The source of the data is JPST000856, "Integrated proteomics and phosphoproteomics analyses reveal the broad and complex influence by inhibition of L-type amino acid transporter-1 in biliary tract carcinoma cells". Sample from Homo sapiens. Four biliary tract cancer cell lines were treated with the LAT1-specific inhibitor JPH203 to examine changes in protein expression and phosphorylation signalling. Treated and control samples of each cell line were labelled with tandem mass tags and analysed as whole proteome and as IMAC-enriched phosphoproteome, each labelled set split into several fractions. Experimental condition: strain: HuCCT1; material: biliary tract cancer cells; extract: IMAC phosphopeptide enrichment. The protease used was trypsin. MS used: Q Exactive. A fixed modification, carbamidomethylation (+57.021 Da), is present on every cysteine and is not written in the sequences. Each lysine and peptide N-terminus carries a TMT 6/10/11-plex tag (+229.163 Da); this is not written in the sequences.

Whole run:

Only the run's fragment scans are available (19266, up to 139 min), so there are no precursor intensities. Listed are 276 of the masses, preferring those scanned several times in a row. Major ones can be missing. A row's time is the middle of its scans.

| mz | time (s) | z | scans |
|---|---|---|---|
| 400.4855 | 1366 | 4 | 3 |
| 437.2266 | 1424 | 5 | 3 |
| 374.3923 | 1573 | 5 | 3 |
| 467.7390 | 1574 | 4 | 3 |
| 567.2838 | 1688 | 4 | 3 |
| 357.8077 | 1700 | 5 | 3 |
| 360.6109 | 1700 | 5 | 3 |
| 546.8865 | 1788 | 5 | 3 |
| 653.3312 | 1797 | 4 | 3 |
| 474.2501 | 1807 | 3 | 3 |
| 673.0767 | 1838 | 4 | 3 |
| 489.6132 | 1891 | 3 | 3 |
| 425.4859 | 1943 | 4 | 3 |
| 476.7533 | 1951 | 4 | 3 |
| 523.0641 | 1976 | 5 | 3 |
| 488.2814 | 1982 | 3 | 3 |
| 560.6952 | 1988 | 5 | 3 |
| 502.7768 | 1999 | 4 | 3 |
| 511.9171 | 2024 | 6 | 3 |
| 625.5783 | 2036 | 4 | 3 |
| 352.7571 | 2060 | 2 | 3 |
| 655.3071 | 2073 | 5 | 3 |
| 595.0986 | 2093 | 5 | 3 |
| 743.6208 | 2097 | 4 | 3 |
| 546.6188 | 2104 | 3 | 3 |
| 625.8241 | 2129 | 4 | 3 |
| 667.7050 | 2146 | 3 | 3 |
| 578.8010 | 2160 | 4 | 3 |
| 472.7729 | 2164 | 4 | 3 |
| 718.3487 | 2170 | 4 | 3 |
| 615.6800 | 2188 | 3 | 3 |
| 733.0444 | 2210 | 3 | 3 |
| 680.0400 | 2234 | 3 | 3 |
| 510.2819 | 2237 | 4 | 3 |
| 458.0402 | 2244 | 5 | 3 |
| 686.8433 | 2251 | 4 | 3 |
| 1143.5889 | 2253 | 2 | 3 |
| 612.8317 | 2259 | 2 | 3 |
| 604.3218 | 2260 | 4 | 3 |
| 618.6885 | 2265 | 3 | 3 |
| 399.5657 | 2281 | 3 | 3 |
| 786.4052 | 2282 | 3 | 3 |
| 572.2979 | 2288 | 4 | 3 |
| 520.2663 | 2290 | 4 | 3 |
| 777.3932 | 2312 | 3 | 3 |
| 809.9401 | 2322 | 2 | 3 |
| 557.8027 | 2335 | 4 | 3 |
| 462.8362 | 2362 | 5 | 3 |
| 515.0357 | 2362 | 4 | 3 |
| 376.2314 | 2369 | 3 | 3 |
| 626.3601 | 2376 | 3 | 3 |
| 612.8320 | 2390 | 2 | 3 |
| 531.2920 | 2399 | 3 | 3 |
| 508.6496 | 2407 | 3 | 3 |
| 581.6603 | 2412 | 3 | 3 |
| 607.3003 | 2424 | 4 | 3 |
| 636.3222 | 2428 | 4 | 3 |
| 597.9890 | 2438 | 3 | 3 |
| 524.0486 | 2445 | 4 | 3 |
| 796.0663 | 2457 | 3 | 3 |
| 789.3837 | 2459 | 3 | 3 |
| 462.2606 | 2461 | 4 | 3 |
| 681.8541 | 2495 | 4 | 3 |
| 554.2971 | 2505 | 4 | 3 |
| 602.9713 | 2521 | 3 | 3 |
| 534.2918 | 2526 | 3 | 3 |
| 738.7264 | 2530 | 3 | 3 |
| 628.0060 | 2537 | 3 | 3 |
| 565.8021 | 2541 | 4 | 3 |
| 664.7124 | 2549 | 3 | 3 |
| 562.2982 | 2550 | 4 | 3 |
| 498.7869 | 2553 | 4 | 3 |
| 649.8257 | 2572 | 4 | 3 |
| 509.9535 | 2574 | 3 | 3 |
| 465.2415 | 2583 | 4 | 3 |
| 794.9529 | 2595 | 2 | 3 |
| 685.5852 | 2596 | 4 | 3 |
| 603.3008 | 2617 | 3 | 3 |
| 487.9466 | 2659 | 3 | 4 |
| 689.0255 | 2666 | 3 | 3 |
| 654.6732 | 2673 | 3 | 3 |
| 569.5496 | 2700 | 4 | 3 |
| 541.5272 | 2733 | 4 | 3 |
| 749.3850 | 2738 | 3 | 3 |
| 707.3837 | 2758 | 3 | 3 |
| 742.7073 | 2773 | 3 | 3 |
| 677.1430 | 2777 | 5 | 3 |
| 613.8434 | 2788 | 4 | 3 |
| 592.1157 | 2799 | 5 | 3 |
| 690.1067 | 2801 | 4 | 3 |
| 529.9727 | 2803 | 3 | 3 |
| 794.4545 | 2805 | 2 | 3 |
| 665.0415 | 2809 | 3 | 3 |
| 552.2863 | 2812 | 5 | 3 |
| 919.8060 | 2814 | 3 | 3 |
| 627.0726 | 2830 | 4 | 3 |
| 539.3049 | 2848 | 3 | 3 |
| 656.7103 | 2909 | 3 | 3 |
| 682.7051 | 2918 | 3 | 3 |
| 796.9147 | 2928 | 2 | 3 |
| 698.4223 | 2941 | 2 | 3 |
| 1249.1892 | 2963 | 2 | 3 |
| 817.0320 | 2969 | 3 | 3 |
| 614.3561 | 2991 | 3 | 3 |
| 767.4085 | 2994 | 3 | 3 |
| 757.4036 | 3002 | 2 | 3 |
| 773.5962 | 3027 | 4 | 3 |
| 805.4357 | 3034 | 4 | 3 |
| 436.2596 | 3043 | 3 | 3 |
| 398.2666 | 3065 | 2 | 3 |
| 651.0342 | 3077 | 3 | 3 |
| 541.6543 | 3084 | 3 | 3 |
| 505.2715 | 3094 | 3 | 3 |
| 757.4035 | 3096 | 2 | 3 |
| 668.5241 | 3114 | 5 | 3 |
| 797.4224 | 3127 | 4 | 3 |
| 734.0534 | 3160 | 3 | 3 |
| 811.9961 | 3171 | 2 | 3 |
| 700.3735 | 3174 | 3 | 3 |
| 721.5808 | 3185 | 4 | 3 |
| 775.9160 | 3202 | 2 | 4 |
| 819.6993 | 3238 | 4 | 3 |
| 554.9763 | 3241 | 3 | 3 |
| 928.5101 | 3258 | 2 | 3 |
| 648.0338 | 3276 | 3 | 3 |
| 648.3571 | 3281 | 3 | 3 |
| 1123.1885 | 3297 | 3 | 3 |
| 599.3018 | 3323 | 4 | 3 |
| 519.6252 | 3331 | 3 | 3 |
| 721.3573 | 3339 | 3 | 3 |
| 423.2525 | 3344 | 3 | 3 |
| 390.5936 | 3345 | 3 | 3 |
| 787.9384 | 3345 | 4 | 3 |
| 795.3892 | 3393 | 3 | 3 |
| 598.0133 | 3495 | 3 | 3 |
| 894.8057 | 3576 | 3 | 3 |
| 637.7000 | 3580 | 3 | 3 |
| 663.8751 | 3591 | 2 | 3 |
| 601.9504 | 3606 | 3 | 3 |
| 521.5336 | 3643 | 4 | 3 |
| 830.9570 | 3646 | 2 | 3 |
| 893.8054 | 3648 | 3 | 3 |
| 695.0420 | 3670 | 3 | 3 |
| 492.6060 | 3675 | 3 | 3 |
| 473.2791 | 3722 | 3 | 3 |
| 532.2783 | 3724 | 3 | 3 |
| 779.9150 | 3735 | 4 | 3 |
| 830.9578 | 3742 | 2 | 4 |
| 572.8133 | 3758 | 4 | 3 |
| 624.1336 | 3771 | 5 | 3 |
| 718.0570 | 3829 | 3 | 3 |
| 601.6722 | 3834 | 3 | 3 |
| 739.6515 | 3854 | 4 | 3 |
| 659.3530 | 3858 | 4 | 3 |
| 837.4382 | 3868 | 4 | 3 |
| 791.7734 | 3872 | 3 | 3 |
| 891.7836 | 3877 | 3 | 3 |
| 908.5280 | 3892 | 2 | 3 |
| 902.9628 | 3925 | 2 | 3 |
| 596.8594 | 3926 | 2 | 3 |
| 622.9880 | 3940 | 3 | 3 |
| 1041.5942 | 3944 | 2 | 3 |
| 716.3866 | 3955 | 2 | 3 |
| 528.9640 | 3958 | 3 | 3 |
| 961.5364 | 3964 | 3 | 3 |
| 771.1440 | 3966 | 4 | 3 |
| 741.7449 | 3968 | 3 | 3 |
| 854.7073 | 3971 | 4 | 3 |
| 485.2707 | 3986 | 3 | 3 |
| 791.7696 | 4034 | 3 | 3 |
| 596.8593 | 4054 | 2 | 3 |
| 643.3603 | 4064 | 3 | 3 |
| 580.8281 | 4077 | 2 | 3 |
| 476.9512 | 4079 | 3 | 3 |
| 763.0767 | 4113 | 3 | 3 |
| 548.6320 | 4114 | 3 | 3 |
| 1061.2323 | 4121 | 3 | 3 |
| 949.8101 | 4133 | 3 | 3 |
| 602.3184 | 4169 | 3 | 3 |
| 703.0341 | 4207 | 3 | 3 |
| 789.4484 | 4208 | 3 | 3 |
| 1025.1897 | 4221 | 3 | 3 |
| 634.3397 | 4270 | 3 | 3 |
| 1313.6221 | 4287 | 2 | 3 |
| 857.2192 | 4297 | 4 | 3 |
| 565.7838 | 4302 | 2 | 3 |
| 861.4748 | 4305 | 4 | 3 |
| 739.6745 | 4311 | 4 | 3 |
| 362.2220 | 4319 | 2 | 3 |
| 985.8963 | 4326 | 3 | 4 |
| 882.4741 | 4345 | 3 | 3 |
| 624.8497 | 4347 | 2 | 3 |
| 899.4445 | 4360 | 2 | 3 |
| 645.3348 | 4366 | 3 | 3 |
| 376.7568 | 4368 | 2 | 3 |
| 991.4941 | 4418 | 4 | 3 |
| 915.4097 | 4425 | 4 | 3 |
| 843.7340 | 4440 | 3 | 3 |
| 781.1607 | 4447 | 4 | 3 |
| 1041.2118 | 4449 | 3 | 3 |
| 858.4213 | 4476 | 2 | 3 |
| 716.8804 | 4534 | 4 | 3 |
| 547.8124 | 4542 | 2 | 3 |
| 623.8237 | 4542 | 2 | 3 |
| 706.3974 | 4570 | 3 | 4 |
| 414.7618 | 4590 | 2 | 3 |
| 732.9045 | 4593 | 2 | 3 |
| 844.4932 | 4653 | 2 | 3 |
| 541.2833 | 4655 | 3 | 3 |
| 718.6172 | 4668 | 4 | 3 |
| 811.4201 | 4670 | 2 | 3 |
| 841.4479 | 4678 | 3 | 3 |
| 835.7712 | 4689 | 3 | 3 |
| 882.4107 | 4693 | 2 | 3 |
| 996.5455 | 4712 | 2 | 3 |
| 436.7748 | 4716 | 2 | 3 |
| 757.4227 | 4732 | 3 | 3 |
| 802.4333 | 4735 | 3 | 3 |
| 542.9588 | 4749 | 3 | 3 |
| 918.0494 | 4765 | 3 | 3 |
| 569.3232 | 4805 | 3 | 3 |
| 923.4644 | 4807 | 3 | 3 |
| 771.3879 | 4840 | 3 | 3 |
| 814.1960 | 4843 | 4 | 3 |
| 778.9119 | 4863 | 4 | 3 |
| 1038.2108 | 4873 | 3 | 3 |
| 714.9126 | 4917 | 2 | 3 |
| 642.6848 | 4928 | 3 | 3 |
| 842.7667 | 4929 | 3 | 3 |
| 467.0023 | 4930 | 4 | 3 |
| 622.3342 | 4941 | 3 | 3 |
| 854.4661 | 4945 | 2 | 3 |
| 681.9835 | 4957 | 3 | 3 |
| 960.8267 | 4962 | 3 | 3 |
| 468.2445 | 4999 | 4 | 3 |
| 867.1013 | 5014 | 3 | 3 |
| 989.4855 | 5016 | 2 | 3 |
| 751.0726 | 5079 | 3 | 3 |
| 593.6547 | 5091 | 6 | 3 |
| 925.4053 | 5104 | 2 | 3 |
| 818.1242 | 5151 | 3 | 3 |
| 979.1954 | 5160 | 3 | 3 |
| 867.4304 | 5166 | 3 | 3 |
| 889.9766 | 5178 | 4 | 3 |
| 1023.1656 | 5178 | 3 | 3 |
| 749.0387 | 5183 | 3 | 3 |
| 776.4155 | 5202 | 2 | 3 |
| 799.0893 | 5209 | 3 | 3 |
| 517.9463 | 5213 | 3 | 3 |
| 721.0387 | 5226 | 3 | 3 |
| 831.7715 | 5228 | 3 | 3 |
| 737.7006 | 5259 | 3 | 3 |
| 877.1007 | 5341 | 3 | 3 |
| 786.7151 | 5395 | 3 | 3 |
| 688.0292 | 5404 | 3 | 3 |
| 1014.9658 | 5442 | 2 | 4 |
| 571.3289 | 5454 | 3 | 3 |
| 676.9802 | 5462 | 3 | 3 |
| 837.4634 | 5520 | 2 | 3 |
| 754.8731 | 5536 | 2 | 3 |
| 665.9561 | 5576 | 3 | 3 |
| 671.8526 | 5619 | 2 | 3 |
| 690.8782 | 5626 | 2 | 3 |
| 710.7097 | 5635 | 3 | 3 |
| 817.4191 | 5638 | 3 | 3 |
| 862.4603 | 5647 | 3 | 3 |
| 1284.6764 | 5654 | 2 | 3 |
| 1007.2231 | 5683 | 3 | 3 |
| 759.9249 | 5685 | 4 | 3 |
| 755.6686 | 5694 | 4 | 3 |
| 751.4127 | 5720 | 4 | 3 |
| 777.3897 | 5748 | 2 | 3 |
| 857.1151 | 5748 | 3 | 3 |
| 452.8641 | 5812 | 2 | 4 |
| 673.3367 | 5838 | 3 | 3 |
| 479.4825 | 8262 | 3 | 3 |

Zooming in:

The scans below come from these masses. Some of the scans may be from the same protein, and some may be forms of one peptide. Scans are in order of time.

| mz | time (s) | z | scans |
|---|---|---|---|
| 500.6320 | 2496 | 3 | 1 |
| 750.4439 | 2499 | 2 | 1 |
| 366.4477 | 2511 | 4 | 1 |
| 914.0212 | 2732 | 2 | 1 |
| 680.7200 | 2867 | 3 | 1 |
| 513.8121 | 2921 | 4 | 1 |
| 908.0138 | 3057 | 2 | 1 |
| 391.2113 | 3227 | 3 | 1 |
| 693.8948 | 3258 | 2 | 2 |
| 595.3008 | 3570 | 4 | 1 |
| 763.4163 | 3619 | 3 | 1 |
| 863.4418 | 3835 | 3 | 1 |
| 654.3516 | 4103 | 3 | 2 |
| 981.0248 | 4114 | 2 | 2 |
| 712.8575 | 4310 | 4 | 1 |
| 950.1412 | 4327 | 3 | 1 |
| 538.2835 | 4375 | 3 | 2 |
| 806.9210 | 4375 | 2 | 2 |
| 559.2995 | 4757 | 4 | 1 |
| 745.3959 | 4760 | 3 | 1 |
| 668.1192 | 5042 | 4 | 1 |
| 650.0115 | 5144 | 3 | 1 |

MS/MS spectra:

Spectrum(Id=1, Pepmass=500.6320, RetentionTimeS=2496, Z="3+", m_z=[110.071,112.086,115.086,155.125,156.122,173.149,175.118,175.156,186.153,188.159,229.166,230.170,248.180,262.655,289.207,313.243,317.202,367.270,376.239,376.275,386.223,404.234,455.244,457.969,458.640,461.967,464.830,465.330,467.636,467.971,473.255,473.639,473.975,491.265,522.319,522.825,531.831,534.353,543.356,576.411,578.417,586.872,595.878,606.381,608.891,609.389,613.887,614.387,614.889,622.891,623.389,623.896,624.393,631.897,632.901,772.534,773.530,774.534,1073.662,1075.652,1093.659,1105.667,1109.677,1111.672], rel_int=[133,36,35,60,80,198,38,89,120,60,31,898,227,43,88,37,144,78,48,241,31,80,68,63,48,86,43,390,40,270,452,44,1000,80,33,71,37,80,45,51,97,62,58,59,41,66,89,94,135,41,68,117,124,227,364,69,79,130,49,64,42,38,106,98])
Top candidate: SSS[+79.9663]PVKK
Confidence: near certain, 98%
Source protein: Microtubule-associated protein 1B (MAP1B, P46821) (or a close relative)
Fragment matches:
cleaved tag: 230.170
a1: 289.207
b1: 317.202
y2++: 367.270
a2: 376.239
y1: 376.275
b2-H2O: 386.223
b2: 404.234
y4++: 465.330
precursor-H3PO4+++: 467.971
b3-H3PO4: 473.255
y6-H3PO4++: 543.356

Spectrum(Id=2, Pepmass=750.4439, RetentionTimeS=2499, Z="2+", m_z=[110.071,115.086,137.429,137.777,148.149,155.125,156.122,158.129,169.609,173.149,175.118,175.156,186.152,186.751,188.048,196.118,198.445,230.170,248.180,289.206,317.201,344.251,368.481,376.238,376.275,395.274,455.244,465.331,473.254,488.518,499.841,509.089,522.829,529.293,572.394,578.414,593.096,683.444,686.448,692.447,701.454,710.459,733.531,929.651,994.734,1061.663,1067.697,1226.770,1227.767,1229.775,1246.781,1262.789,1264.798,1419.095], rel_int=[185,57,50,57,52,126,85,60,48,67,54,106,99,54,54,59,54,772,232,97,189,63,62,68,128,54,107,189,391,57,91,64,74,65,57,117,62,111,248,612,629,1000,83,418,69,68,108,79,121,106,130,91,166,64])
Same neutral mass as scan 1, in a different charge state and at about the same time. The peaks in common include scan 1's b1, y1 and y4++.
Top candidate: SSS[+79.9663]PVKK
Confidence: very likely, 95%
Source protein: Microtubule-associated protein 1B (MAP1B, P46821) (or a close relative)
Fragment matches:
cleaved tag: 230.170
a1: 289.206
b1: 317.201
a2: 376.238
y1: 376.275
y4++: 465.331
b3-H3PO4: 473.254
y5-H3PO4++: 499.841
precursor-H3PO4++: 701.454
y2: 733.531
y4: 929.651

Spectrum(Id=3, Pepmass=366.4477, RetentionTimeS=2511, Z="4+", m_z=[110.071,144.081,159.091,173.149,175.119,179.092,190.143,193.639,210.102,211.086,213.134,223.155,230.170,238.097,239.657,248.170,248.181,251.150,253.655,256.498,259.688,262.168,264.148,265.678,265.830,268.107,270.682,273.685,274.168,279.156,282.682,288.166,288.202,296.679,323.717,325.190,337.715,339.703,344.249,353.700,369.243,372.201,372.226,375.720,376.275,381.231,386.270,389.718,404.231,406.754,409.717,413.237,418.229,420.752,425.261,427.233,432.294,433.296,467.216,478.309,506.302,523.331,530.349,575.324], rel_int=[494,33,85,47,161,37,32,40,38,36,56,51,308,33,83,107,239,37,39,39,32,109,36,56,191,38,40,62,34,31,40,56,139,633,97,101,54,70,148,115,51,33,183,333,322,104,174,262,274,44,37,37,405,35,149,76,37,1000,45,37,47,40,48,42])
Top candidate: RHS[+79.9663]WGPGK
Confidence: near certain, 99%
Source protein: A-kinase anchor protein 13 (AKAP13, Q12802)
Fragment matches:
immonium H: 110.071
immonium W: 159.091
b1++: 193.639
cleaved tag: 230.170
b2-NH3++: 253.655
b2++: 262.168
y3++: 265.678
b3-H3PO4++: 296.679
y1: 376.275
b1: 386.270
b4-H3PO4++: 389.718
b5-H3PO4++: 418.229
y2: 433.296
b5++: 467.216
b2-NH3: 506.302
b2: 523.331
y3: 530.349

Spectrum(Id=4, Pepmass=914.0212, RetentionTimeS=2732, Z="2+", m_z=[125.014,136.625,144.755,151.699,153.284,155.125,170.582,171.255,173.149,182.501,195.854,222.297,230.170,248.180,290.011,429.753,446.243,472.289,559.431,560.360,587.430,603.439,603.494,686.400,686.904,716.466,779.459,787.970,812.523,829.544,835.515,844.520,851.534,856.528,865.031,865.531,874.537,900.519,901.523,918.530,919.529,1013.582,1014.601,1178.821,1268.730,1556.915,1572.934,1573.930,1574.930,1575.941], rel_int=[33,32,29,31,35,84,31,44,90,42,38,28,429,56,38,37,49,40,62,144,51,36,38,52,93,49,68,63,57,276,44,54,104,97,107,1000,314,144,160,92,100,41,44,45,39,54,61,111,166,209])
Top candidate: KES[+79.9663]DIRPSK
Confidence: near certain, 99%
Source protein: [F-actin]-monooxygenase MICAL2 (MICAL2, O94851)
Fragment matches:
cleaved tag: 230.170
a1: 559.431
y3: 560.360
b1: 587.430
b2: 716.466
y5-NH3: 812.523
y5: 829.544
precursor-H3PO4++: 865.031
b4-H3PO4: 900.519
b4-H3PO4 isotope: 901.523
y7-H3PO4: 1013.582

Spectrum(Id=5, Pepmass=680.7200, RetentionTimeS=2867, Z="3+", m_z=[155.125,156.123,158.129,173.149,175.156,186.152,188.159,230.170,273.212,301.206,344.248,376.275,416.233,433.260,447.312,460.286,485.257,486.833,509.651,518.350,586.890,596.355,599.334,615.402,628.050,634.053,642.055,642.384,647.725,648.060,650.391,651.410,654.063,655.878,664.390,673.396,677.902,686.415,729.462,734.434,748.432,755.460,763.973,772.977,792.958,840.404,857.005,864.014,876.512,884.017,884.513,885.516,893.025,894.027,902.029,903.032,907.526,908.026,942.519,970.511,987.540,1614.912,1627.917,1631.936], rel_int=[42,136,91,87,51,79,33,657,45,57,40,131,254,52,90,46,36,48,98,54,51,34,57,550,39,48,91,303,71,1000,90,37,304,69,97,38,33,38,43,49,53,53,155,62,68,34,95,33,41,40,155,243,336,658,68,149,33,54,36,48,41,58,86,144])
Top candidate: ADS[+79.9663]RESLKPAAK
Confidence: near certain, 99%
Source protein: Microtubule-associated protein 1B (MAP1B, P46821)
Fragment matches:
cleaved tag: 230.170
a1: 273.212
b1: 301.206
y1: 376.275
b2: 416.233
y2: 447.312
b3-H3PO4: 485.257
y5++: 486.833
y3: 518.350
y7++: 586.890
y4: 615.402
precursor-H3PO4+++: 648.060
y8++: 651.410
b8-H3PO4++: 664.390
y9++: 729.462
b10-H3PO4++: 748.432
y10-H3PO4++: 763.973
b7-H3PO4: 970.511

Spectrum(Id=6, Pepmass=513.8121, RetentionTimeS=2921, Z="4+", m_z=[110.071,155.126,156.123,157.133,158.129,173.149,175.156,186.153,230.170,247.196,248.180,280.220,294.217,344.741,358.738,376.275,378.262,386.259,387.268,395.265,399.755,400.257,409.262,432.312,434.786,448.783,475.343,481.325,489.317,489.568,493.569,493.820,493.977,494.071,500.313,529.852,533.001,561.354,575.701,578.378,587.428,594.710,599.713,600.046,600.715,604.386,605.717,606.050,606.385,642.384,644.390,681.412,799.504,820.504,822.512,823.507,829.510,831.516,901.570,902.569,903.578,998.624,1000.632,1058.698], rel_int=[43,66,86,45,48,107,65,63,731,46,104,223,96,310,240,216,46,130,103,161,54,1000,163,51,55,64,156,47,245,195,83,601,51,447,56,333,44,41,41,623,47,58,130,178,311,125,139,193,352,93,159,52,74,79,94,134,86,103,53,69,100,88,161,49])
Top candidate: KET[+79.9663]PPKEVK
Confidence: near certain, 99%
Source protein: Microtubule-associated protein 1B (MAP1B, P46821)
Fragment matches:
cleaved tag: 230.170
b1++: 294.217
b2++: 358.738
y1: 376.275
b3-H3PO4++: 400.257
b4-H3PO4++: 448.783
y2: 475.343
y4++: 481.325
precursor-H3PO4++++: 489.317
precursor-H3PO4++++ isotope: 489.568
y5++: 529.852
y6++: 578.378
b1: 587.428
y3: 604.386
PPKE internal: 681.412
b3-H3PO4: 799.504
y5: 1058.698

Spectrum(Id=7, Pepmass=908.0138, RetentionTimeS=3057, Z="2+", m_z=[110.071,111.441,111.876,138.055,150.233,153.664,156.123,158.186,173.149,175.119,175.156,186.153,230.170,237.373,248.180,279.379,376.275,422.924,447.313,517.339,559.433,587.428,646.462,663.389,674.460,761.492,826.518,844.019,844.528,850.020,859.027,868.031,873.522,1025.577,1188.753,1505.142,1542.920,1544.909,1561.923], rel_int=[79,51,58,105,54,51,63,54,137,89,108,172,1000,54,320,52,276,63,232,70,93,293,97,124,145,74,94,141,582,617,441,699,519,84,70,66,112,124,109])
Top candidate: KSST[+79.9663]PLSEAK
Confidence: near certain, 98%
Source protein: Microtubule-associated protein 1B (MAP1B, P46821)
Fragment matches:
cleaved tag: 230.170
y1: 376.275
y2: 447.313
a1: 559.433
b1: 587.428
a2: 646.462
y4: 663.389
b2: 674.460
b3: 761.492
b4-H3PO4: 844.528
precursor-H3PO4++: 859.027
y6: 873.522

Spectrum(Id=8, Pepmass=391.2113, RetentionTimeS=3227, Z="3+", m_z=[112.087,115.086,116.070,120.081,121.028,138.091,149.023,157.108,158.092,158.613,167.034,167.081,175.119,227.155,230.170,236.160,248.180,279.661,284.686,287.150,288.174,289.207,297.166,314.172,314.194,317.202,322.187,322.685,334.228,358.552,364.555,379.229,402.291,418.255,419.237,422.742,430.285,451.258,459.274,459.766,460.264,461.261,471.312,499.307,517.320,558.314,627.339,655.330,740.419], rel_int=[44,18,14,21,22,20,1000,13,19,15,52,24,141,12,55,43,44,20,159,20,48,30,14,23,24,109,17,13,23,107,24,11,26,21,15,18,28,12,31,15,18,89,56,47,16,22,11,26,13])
Top candidate: SLS[+79.9663]PFRR
Confidence: near certain, 99%
Source protein: A-kinase anchor protein 13 (AKAP13, Q12802)
Fragment matches:
immonium R-NH3: 112.087
immonium F: 120.081
y1-H2O: 157.108
y1-NH3: 158.092
y1: 175.119
cleaved tag: 230.170
y4-NH3++: 279.661
y4++: 288.174
a1: 289.207
y2-NH3: 314.194
b1: 317.202
y5-H3PO4++: 322.685
precursor-H3PO4+++: 358.552
y6-H3PO4++: 379.229
a2: 402.291
b2: 430.285
y3-NH3: 461.261
b3-H3PO4: 499.307
y4-NH3: 558.314

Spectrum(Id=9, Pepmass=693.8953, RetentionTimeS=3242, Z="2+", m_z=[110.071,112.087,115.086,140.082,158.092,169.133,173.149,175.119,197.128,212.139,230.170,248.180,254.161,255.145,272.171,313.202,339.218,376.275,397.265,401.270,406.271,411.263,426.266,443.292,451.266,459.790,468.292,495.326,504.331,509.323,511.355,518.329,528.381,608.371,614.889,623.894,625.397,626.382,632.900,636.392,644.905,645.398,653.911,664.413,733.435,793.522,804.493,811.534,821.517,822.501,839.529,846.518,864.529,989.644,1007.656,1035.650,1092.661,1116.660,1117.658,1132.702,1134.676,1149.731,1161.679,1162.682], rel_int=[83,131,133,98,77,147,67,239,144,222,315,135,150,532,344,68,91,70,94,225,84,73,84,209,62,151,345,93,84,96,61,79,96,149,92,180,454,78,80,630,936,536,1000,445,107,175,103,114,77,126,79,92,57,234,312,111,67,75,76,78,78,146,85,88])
Top candidate: GRLS[+79.9663]PVPVPR
Confidence: near certain, 99%
Source protein: Isoform 1 of RNA-binding protein Raly (RALY, Q9UKM9-2) (or a close relative)
Fragment matches:
immonium R-NH3: 112.087
y1-NH3: 158.092
y1: 175.119
cleaved tag: 230.170
y2-H2O: 254.161
y2-NH3: 255.145
y2: 272.171
b6-H3PO4++: 411.263
b2-NH3: 426.266
b2: 443.292
y4-NH3: 451.266
b7-H3PO4++: 459.790
y4: 468.292
b8-H3PO4++: 509.323
a3: 528.381
b4-H3PO4: 625.397
precursor-H3PO4++: 644.905
y6: 664.413
y7-H3PO4: 733.435
b6-H3PO4: 821.517
y8-H3PO4: 846.518

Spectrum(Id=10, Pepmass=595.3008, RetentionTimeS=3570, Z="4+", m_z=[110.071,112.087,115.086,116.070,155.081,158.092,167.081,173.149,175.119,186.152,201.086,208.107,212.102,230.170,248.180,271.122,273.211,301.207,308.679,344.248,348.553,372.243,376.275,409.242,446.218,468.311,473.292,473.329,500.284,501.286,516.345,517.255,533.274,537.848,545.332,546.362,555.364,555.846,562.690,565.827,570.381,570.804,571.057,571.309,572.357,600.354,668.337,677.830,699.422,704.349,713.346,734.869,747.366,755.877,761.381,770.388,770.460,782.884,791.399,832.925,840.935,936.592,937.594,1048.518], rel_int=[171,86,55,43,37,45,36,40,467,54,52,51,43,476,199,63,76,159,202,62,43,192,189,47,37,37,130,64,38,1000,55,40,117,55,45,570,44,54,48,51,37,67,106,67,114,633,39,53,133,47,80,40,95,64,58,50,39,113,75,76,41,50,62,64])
Top candidate: AAEVVASAMRPGPES[+79.9663]PSTRR
Confidence: very likely, 85%
Source protein: Isoform 2 of AP-4 complex accessory subunit Tepsin (TEPSIN, Q96N21-2)
Fragment matches:
immonium R-NH3: 112.087
PG internal: 155.081
y1-NH3: 158.092
y1: 175.119
AE internal: 201.086
cleaved tag: 230.170
a1: 273.211
b1: 301.207
y5++: 308.679
a2: 344.248
b2: 372.243
SAMR internal: 446.218
a3: 473.292
b3: 501.286
y10-H3PO4++: 533.274
precursor-H3PO4++++: 570.804
precursor-H3PO4++++ isotope: 571.057
precursor-H3PO4++++ 2nd isotope: 571.309
a4: 572.357
b4: 600.354
b5: 699.422
y14-H3PO4++: 755.877
b6: 770.460
y15-H3PO4++: 791.399
b15-H3PO4++: 832.925
y16-H3PO4++: 840.935

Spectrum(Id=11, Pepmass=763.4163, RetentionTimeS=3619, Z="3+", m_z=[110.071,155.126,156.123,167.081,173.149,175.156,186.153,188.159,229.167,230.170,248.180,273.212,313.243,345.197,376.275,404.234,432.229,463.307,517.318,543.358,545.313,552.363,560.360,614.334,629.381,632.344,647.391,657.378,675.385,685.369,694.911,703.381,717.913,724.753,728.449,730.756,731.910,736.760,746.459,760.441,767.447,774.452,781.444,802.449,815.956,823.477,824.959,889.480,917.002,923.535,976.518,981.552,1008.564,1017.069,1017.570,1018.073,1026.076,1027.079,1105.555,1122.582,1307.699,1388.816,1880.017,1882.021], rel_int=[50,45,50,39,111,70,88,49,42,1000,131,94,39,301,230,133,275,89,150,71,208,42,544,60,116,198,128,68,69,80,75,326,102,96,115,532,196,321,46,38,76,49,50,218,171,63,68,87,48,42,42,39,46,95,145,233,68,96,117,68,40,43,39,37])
Top candidate: DSISAVSSEKVS[+79.9663]PSK
Confidence: near certain, 98%
Source protein: Microtubule-associated protein 1B (MAP1B, P46821)
Fragment matches:
cleaved tag: 230.170
b1: 345.197
y1: 376.275
a2: 404.234
b2: 432.229
y2: 463.307
a3: 517.318
y6-H3PO4++: 543.358
b3: 545.313
y3: 560.360
b4-H2O: 614.334
y4-H3PO4: 629.381
b4: 632.344
a5: 675.385
b5-H2O: 685.369
y9-H3PO4++: 694.911
b5: 703.381
y5-H3PO4: 728.449
precursor-H3PO4+++: 730.756
b10++: 731.910
a6: 774.452
b11++: 781.444
b6: 802.449
b12-H3PO4++: 815.956
y12-H3PO4++: 823.477
b7: 889.480
y14-H3PO4++: 923.535
b8: 976.518
b9: 1105.555
y9-H3PO4: 1388.816

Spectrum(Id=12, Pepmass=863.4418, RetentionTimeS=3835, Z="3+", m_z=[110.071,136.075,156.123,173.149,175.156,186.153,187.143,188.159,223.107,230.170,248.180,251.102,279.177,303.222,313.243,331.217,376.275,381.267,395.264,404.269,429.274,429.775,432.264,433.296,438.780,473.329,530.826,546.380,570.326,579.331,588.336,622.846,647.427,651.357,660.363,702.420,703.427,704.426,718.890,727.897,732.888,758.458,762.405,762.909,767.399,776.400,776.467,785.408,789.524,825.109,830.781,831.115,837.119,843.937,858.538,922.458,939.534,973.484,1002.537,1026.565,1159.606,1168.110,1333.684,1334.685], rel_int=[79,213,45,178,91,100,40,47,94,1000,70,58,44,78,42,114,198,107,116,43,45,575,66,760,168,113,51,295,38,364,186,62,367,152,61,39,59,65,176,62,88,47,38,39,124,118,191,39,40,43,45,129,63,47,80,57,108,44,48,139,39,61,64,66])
Top candidate: TTKS[+79.9663]PSDSGYSYETIGK
Confidence: likely, 80%
Other possibilities: TTKSPSDS[+79.9663]GYSYETIGK - long shot, 10%; TTKSPS[+79.9663]DSGYSYETIGK - long shot, 10%
Source protein: Microtubule-associated protein 1B (MAP1B, P46821)
Fragment matches, assuming the first:
immonium Y: 136.075
YS-CO internal: 223.107
cleaved tag: 230.170
YS internal: 251.102
a1: 303.222
b1: 331.217
y1: 376.275
b3++: 395.264
a2: 404.269
b4-H3PO4++: 429.775
b2: 432.264
y2: 433.296
y3: 546.380
b7-H3PO4++: 579.331
b8-H3PO4++: 622.846
y4: 647.427
b9-H3PO4++: 651.357
b10-H3PO4++: 732.888
y5-H2O: 758.458
b11-H3PO4++: 776.400
y5: 776.467
b3: 789.524
precursor-H3PO4+++: 830.781
precursor-H3PO4+++ isotope: 831.115
b4-H3PO4: 858.538
b13-H3PO4++: 922.458
y6: 939.534
y7: 1026.565
y10: 1333.684
y10 isotope: 1334.685

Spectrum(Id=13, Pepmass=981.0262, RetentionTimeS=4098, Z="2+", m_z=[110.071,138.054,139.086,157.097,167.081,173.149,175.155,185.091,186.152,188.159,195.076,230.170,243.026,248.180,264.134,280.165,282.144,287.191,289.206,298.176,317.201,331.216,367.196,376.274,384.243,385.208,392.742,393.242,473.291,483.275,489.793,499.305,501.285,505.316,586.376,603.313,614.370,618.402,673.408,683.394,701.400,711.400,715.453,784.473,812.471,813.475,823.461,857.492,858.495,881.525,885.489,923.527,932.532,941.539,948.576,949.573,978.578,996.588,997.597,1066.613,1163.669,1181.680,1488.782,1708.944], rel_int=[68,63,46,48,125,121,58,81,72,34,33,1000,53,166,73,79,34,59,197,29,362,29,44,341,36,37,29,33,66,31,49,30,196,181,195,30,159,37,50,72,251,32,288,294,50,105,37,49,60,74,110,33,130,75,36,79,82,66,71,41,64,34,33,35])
Top candidate: SPSLSPSPPS[+79.9663]PLEK
Confidence: near certain, 99%
Source protein: Microtubule-associated protein 1B (MAP1B, P46821)
Fragment matches:
PS-CO internal: 157.097
PS-H2O internal: 167.081
PS internal: 185.091
cleaved tag: 230.170
PSP-H2O internal: 264.134
PSL-H2O internal: 280.165
PSP internal: 282.144
a1: 289.206
PSL internal: 298.176
b1: 317.201
y1: 376.274
PSLS internal: 385.208
a3: 473.291
b3-H2O: 483.275
y7-H3PO4++: 489.793
b3: 501.285
y2: 505.316
a4: 586.376
b4: 614.370
y3: 618.402
a5: 673.408
b5-H2O: 683.394
b5: 701.400
y4: 715.453
y5-H3PO4: 784.473
a7: 857.492
y6-H3PO4: 881.525
b7: 885.489
y7-H3PO4: 978.578

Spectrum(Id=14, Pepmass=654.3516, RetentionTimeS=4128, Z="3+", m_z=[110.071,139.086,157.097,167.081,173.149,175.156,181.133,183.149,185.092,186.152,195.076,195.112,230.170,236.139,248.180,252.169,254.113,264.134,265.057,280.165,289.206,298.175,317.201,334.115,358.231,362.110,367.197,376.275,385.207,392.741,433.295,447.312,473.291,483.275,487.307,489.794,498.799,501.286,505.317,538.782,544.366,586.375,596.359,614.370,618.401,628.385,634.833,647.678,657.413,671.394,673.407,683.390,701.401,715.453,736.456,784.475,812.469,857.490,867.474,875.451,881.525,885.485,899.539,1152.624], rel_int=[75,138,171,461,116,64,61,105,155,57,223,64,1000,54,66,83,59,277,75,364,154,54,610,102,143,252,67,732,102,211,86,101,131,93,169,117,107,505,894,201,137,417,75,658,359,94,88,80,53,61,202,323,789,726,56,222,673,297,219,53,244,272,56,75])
The same neutral mass as scan 13, in a different charge state. Shared peaks include that scan's b3, b4, b5, b7, y1, y2, y3 and y4.
Top candidate: SPSLSPSPPS[+79.9663]PLEK
Confidence: near certain, 99%
Source protein: Microtubule-associated protein 1B (MAP1B, P46821)
Fragment matches:
PS-CO internal: 157.097
PS-H2O internal: 167.081
PS internal: 185.092
PP internal: 195.112
cleaved tag: 230.170
PS[+79.9663] internal: 265.057
PSL-H2O internal: 280.165
a1: 289.206
PSL internal: 298.175
b1: 317.201
y4++: 358.231
PPS[+79.9663] internal: 362.110
y1: 376.275
PSLS internal: 385.207
y5-H3PO4++: 392.741
a3: 473.291
b3-H2O: 483.275
y2-H2O: 487.307
y7-H3PO4++: 489.794
b3: 501.286
y2: 505.317
y7++: 538.782
a4: 586.375
b4-H2O: 596.359
b4: 614.370
y3: 618.401
a5: 673.407
b5-H2O: 683.390
b5: 701.401
y4: 715.453
y5-H3PO4: 784.475
a7: 857.490
b7-H2O: 867.474
y6-H3PO4: 881.525
b7: 885.485

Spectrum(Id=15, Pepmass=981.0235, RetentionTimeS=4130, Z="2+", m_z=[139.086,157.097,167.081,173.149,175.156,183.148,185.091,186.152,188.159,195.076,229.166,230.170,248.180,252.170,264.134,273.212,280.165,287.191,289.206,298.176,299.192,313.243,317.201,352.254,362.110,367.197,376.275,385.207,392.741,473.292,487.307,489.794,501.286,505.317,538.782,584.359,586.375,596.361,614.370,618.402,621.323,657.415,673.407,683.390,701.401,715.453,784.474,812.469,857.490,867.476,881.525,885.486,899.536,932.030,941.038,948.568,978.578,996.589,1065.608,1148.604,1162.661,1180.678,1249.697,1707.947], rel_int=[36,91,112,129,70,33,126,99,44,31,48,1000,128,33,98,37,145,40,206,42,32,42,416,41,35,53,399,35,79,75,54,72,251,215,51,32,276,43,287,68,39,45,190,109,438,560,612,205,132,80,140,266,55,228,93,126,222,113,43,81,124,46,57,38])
Same neutral mass as scan 14, at another charge and at about the same time. Recurring here: scan 14's b4, b5, b7, y1, y2, y3, y4 and y7++.
Top candidate: SPSLSPSPPS[+79.9663]PLEK
Confidence: near certain, 99%
Source protein: Microtubule-associated protein 1B (MAP1B, P46821)
Fragment matches:
PS-CO internal: 157.097
PS-H2O internal: 167.081
PS internal: 185.091
cleaved tag: 230.170
PSL-H2O internal: 280.165
a1: 289.206
PSL internal: 298.176
b1: 317.201
PPS[+79.9663] internal: 362.110
y1: 376.275
PSLS internal: 385.207
a3: 473.292
y2-H2O: 487.307
y7-H3PO4++: 489.794
b3: 501.286
y2: 505.317
y7++: 538.782
a4: 586.375
b4-H2O: 596.361
b4: 614.370
y3: 618.402
a5: 673.407
b5-H2O: 683.390
b5: 701.401
y4: 715.453
y5-H3PO4: 784.474
a7: 857.490
b7-H2O: 867.476
y6-H3PO4: 881.525
b7: 885.486
precursor-H3PO4++: 932.030
y7-H3PO4: 978.578
y8-H3PO4: 1065.608
b10-H3PO4: 1148.604
y9-H3PO4: 1162.661
y10-H3PO4: 1249.697

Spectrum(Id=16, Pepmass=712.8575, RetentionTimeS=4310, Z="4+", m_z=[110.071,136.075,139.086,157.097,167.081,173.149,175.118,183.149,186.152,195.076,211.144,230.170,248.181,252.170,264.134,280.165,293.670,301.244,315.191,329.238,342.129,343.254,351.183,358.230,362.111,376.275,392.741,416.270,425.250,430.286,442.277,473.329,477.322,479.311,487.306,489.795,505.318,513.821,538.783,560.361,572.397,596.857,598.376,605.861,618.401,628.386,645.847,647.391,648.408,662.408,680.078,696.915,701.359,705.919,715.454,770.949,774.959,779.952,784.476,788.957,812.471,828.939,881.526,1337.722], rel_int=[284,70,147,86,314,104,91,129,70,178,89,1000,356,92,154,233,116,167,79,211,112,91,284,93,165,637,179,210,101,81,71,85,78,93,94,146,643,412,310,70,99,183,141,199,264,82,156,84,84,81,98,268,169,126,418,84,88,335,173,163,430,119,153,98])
Against scan 13, the neutral mass is about 887.36 Da heavier. Recurring here: that scan's y1, y2, y3 and y4.
Top candidate: VSPSKS[+79.9663]PSLSPS[+79.9663]PPS[+79.9663]PLEK
Confidence: very likely, 90%
Other possibilities: VSPSKS[+79.9663]PSLS[+79.9663]PSPPS[+79.9663]PLEK - long shot, 5%
Source protein: Microtubule-associated protein 1B (MAP1B, P46821)
Fragment matches, assuming the first:
cleaved tag: 230.170
a1: 301.244
b1: 329.238
y4++: 358.230
PS[+79.9663]P internal: 362.111
y1: 376.275
y5-H3PO4++: 392.741
b2: 416.270
b5++: 479.311
y2-H2O: 487.306
y7-H3PO4++: 489.795
y2: 505.318
b6-H3PO4++: 513.821
y7++: 538.783
b8-H3PO4++: 605.861
y3: 618.401
b8-H2O++: 645.847
b9-H3PO4++: 662.408
b10-H3PO4++: 705.919
y4: 715.454
y5-H3PO4: 784.476
y6-H3PO4: 881.526

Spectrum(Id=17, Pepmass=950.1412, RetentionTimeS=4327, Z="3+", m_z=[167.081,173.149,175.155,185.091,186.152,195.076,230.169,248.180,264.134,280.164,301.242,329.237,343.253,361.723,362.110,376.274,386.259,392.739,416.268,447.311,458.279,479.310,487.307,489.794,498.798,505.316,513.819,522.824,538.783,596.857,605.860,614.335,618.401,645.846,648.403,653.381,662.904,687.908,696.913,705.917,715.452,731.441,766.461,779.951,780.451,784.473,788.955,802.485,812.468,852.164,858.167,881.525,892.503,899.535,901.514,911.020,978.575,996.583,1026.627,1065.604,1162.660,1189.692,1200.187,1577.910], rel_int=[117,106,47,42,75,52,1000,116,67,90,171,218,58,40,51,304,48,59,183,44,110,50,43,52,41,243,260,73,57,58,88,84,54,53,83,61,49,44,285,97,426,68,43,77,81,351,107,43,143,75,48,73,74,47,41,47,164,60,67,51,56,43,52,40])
Same neutral mass as scan 16, in a different charge state and at about the same time. A modification may sit on another residue here, which would move the fragments between the two sites. Shared peaks include that scan's b1, b2, b5++, y1, y2, y3 and y4.
Top candidate: VSPSKS[+79.9663]PSLS[+79.9663]PS[+79.9663]PPSPLEK
Confidence: likely, 65%
Other possibilities: VSPSKS[+79.9663]PS[+79.9663]LSPS[+79.9663]PPSPLEK - long shot, 15%; VSPSKS[+79.9663]PSLS[+79.9663]PSPPS[+79.9663]PLEK - long shot, 5%
Source protein: Microtubule-associated protein 1B (MAP1B, P46821)
Fragment matches, assuming the first:
SP-H2O internal: 167.081
SP internal: 185.091
cleaved tag: 230.169
a1: 301.242
b1: 329.237
PS[+79.9663]P internal: 362.110
y1: 376.274
y5-H2O++: 392.739
b2: 416.268
b5++: 479.310
y2-H2O: 487.307
y7-H2O++: 489.794
y7++: 498.798
y2: 505.316
b6-H3PO4++: 513.819
b8-H3PO4++: 605.860
y3: 618.401
b8-H2O++: 645.846
y4: 715.452
y5-H2O: 784.473
y5: 802.485
y6-H2O: 881.525
y6: 899.535
y7-H2O: 978.575
y7: 996.583
b6-H3PO4: 1026.627
y8-H3PO4: 1065.604
y9-H3PO4: 1162.660

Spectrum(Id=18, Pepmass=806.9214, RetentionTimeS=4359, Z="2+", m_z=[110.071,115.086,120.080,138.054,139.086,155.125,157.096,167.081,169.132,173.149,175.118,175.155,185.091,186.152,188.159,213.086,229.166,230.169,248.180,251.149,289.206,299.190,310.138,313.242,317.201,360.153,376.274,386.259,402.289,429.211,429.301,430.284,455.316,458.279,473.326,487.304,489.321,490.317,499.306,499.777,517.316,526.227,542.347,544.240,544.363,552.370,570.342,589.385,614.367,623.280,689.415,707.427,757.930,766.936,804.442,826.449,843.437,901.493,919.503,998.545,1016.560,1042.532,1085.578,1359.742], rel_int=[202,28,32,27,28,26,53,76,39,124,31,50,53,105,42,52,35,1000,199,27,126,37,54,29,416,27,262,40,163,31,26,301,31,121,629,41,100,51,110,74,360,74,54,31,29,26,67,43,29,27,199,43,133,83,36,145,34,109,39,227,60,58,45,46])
Top candidate: SISPPDFS[+79.9663]PK
Confidence: near certain, 99%
Source protein: Microtubule-associated protein 1B (MAP1B, P46821)
Fragment matches:
immonium F: 120.080
SP-CO internal: 157.096
SP-H2O internal: 167.081
SP internal: 185.091
PD internal: 213.086
cleaved tag: 230.169
a1: 289.206
PPD internal: 310.138
b1: 317.201
PDF internal: 360.153
y1: 376.274
a2: 402.289
b2: 430.284
y2-H2O: 455.316
y2: 473.326
a3: 489.321
b3-H2O: 499.306
y7-H3PO4++: 499.777
b3: 517.316
y3-H3PO4: 542.347
b4: 614.367
y4-H3PO4: 689.415
precursor-H3PO4++: 757.930
y5-H3PO4: 804.442
b6: 826.449
y6-H3PO4: 901.493
y7-H3PO4: 998.545
b8-H3PO4: 1042.532
y8-H3PO4: 1085.578

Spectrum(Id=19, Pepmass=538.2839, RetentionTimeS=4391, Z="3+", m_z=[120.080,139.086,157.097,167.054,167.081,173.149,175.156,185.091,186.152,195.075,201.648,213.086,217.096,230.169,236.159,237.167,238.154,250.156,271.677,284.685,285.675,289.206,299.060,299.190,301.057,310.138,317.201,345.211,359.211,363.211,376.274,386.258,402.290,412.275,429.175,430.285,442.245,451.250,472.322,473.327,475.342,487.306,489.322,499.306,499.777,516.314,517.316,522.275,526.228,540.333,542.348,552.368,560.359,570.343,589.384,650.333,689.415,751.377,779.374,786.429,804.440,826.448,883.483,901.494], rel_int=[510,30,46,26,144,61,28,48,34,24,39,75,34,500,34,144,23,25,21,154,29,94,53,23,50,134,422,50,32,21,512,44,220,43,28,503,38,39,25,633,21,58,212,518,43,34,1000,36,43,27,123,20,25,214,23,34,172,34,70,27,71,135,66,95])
Same neutral mass as scan 18, in a different charge state. The peaks in common include scan 18's b1, b2, b3, b6, y1 and y2.
Top candidate: SISPPDFS[+79.9663]PK
Confidence: near certain, 99%
Source protein: Microtubule-associated protein 1B (MAP1B, P46821)
Fragment matches:
immonium F: 120.080
SP-CO internal: 157.097
SP-H2O internal: 167.081
SP internal: 185.091
PD internal: 213.086
cleaved tag: 230.169
y2++: 237.167
y3-H3PO4++: 271.677
a1: 289.206
PPD internal: 310.138
b1: 317.201
y4-H3PO4++: 345.211
y1: 376.274
a2: 402.290
b2-H2O: 412.275
b2: 430.285
y6-H3PO4++: 451.250
y2: 473.327
a3: 489.322
b3-H2O: 499.306
y7-H3PO4++: 499.777
b3: 517.316
y3-H3PO4: 542.348
y4-H3PO4: 689.415
y5-H3PO4: 804.440
b6: 826.448
y6-H3PO4: 901.494

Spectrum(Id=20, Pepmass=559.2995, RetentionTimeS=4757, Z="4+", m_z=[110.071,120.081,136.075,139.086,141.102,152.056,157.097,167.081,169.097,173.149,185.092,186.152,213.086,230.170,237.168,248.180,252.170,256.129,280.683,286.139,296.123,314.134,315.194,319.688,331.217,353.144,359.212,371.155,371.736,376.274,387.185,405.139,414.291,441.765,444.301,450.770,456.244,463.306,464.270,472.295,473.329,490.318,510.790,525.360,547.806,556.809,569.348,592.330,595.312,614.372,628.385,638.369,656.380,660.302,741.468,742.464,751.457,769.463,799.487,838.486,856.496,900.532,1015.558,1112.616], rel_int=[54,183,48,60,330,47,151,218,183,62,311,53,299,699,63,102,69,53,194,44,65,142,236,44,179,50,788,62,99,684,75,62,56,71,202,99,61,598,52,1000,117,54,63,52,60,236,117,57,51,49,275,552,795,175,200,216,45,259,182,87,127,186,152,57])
Top candidate: ELPSLSPAPDTGLS[+79.9663]PSK
Confidence: near certain, 99%
Source protein: Isoform 2 of Phosphatidylinositol 4-kinase beta (PI4KB, Q9UBF8-2) (or a close relative)
Fragment matches:
PA-CO internal: 141.102
PS-CO internal: 157.097
PS-H2O internal: 167.081
PA internal: 169.097
PS internal: 185.092
PD internal: 213.086
cleaved tag: 230.170
SPA internal: 256.129
y3++: 280.683
PDT-H2O internal: 296.123
PDT internal: 314.134
y4-H3PO4++: 315.194
a1: 331.217
b1: 359.212
PDTG internal: 371.155
y5-H3PO4++: 371.736
y1: 376.274
DTGL internal: 387.185
a2: 444.301
y7-H3PO4++: 450.770
y2: 463.306
b2: 472.295
y9-H3PO4++: 556.809
b3: 569.348
y10-H3PO4++: 592.330
a4: 628.385
b4-H2O: 638.369
b4: 656.380
a5: 741.468
y5-H3PO4: 742.464
b5-H2O: 751.457
b5: 769.463
y6-H3PO4: 799.487
b6-H2O: 838.486
b6: 856.496
y7-H3PO4: 900.532
y8-H3PO4: 1015.558
y9-H3PO4: 1112.616

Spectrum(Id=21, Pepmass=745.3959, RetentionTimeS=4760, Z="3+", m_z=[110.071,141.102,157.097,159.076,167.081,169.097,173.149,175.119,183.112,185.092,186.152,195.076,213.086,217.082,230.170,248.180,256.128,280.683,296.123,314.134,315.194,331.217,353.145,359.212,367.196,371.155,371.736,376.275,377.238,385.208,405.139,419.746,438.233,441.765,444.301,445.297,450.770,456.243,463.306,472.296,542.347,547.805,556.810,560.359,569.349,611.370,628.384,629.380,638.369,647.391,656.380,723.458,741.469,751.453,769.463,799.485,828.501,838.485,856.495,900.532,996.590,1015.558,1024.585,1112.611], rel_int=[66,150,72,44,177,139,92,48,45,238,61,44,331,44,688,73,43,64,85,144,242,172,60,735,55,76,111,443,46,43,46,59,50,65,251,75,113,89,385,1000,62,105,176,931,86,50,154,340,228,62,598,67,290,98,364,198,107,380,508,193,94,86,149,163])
Same neutral mass as scan 20, at another charge and at about the same time. The peaks in common include that scan's b2, b3, b4, b5, b6, y1, y2 and y3++.
Top candidate: ELPSLSPAPDTGLS[+79.9663]PSK
Confidence: near certain, 99%
Source protein: Isoform 2 of Phosphatidylinositol 4-kinase beta (PI4KB, Q9UBF8-2) (or a close relative)
Fragment matches:
PA-CO internal: 141.102
PS-CO internal: 157.097
TG internal: 159.076
PS-H2O internal: 167.081
PA internal: 169.097
PS internal: 185.092
PD internal: 213.086
DT internal: 217.082
cleaved tag: 230.170
SPA internal: 256.128
y3++: 280.683
PDT-H2O internal: 296.123
PDT internal: 314.134
y4-H3PO4++: 315.194
a1: 331.217
b1: 359.212
PDTG internal: 371.155
y5-H3PO4++: 371.736
y1: 376.275
PSLS internal: 385.208
a2: 444.301
y2-H2O: 445.297
y7-H3PO4++: 450.770
y2: 463.306
b2: 472.296
y3-H2O: 542.347
y9-H3PO4++: 556.810
y3: 560.359
b3: 569.349
a4: 628.384
y4-H3PO4: 629.380
b4-H2O: 638.369
b4: 656.380
a5: 741.469
b5-H2O: 751.453
b5: 769.463
y6-H3PO4: 799.485
a6: 828.501
b6-H2O: 838.485
b6: 856.495
y7-H3PO4: 900.532
a8: 996.590
y8-H3PO4: 1015.558
b8: 1024.585
y9-H3PO4: 1112.611

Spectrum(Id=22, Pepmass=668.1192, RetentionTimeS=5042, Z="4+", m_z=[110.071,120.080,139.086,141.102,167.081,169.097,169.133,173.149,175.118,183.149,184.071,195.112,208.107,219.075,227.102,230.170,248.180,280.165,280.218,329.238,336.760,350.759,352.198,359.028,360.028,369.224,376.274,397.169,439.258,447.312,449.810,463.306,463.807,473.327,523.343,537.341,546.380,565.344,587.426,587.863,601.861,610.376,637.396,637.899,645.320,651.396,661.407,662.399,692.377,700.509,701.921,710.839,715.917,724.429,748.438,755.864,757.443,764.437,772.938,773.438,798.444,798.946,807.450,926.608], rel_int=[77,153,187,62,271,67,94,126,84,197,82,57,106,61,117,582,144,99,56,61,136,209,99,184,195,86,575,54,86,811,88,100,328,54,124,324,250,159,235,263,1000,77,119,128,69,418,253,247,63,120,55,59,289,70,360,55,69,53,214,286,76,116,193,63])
Top candidate: KIPEFEVENS[+79.9663]PLSDVAK
Confidence: very likely, 90%
Source protein: HAUS augmin-like complex subunit 6 (HAUS6, Q7Z4H7)
Fragment matches:
immonium F: 120.080
PE internal: 227.102
cleaved tag: 230.170
b2++: 350.759
y1: 376.274
y2: 447.312
b4++: 463.807
b5++: 537.341
y3: 546.380
b1: 587.426
b6++: 601.861
b7++: 651.396
y4: 661.407
b2: 700.509
b8++: 715.917
y5: 748.438
b9++: 772.938
b9++ isotope: 773.438
b10-H3PO4++: 807.450
b4: 926.608

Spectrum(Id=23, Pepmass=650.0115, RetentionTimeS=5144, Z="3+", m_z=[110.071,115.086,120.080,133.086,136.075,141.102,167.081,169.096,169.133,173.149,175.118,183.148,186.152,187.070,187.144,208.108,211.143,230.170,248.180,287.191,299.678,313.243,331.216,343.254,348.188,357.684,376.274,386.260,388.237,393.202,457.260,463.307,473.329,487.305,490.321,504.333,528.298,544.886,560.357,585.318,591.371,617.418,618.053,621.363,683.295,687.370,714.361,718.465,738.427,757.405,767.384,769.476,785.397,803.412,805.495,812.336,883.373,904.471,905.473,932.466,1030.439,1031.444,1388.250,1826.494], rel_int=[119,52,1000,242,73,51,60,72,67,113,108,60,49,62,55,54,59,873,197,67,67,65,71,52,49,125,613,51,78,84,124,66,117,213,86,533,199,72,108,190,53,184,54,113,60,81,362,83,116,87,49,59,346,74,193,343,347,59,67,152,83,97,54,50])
Top candidate: TGS[+79.9663]AGEAFLSTIQK
Confidence: near certain, 99%
Source protein: Isoform 2 of AP-4 complex accessory subunit Tepsin (TEPSIN, Q96N21-2)
Fragment matches:
immonium F: 120.080
GE internal: 187.070
cleaved tag: 230.170
b1: 331.216
FLS internal: 348.188
y1: 376.274
b2: 388.237
b3-H3PO4: 457.260
y2-NH3: 487.305
y2: 504.333
b4-H3PO4: 528.298
b5-H3PO4: 585.318
y3: 617.418
b5: 683.295
b6-H3PO4: 714.361
y4: 718.465
b7-H3PO4: 785.397
y5: 805.495
b6: 812.336
b7: 883.373
b8-H3PO4: 932.466
b8: 1030.439
b8 isotope: 1031.444

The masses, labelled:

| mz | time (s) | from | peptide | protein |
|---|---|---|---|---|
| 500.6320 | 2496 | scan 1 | SSS[+79.9663]PVKK | MAP1B (or a close relative) |
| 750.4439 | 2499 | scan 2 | SSS[+79.9663]PVKK | MAP1B (or a close relative) |
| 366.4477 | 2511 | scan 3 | RHS[+79.9663]WGPGK | AKAP13 |
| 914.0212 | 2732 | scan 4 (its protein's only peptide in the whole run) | KES[+79.9663]DIRPSK | MICAL2 (rests on one peptide) |
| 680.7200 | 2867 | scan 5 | ADS[+79.9663]RESLKPAAK | MAP1B |
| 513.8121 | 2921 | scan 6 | KET[+79.9663]PPKEVK | MAP1B |
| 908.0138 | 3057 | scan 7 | KSST[+79.9663]PLSEAK | MAP1B |
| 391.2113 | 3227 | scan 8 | SLS[+79.9663]PFRR | AKAP13 |
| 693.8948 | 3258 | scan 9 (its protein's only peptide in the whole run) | GRLS[+79.9663]PVPVPR | RALY (or a close relative) (rests on one peptide) |
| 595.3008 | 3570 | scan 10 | AAEVVASAMRPGPES[+79.9663]PSTRR | TEPSIN |
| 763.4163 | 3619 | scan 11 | DSISAVSSEKVS[+79.9663]PSK | MAP1B |
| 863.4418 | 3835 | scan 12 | TTKS[+79.9663]PSDSGYSYETIGK (site uncertain) | MAP1B |
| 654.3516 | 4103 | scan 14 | SPSLSPSPPS[+79.9663]PLEK | MAP1B |
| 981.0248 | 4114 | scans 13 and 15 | SPSLSPSPPS[+79.9663]PLEK | MAP1B |
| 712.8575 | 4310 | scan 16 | VSPSKS[+79.9663]PSLSPS[+79.9663]PPS[+79.9663]PLEK (site uncertain) | MAP1B |
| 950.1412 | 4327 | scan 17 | VSPSKS[+79.9663]PSLS[+79.9663]PS[+79.9663]PPSPLEK (site uncertain) | MAP1B |
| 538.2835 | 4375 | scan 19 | SISPPDFS[+79.9663]PK | MAP1B |
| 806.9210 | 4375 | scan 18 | SISPPDFS[+79.9663]PK | MAP1B |
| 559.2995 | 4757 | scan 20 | ELPSLSPAPDTGLS[+79.9663]PSK | PI4KB (or a close relative) |
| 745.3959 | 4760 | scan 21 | ELPSLSPAPDTGLS[+79.9663]PSK | PI4KB (or a close relative) |
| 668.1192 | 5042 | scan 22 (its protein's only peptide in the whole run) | KIPEFEVENS[+79.9663]PLSDVAK | HAUS6 (rests on one peptide) |
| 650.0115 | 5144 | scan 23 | TGS[+79.9663]AGEAFLSTIQK | TEPSIN |

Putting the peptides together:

- Scans 1, 2, 5, 6, 7, 11, 12, 13, 14, 15, 16, 17, 18 and 19: 9 peptides of Microtubule-associated protein 1B (MAP1B, P46821). These scans cover residues 539-550, 702-710, 741-750, 1241-1269, 1618-1627, 1912-1928 and 2254-2260 of its 2468 residues. 1 of the peptides could also come from a close relative.
- Scans 3 and 8: 2 peptides of A-kinase anchor protein 13 (AKAP13, Q12802). These scans cover residues 1557-1570 of its 2813 residues.
- Scans 10 and 23: 2 peptides of Isoform 2 of AP-4 complex accessory subunit Tepsin (TEPSIN, Q96N21-2). These scans cover residues 23-56 of its 441 residues.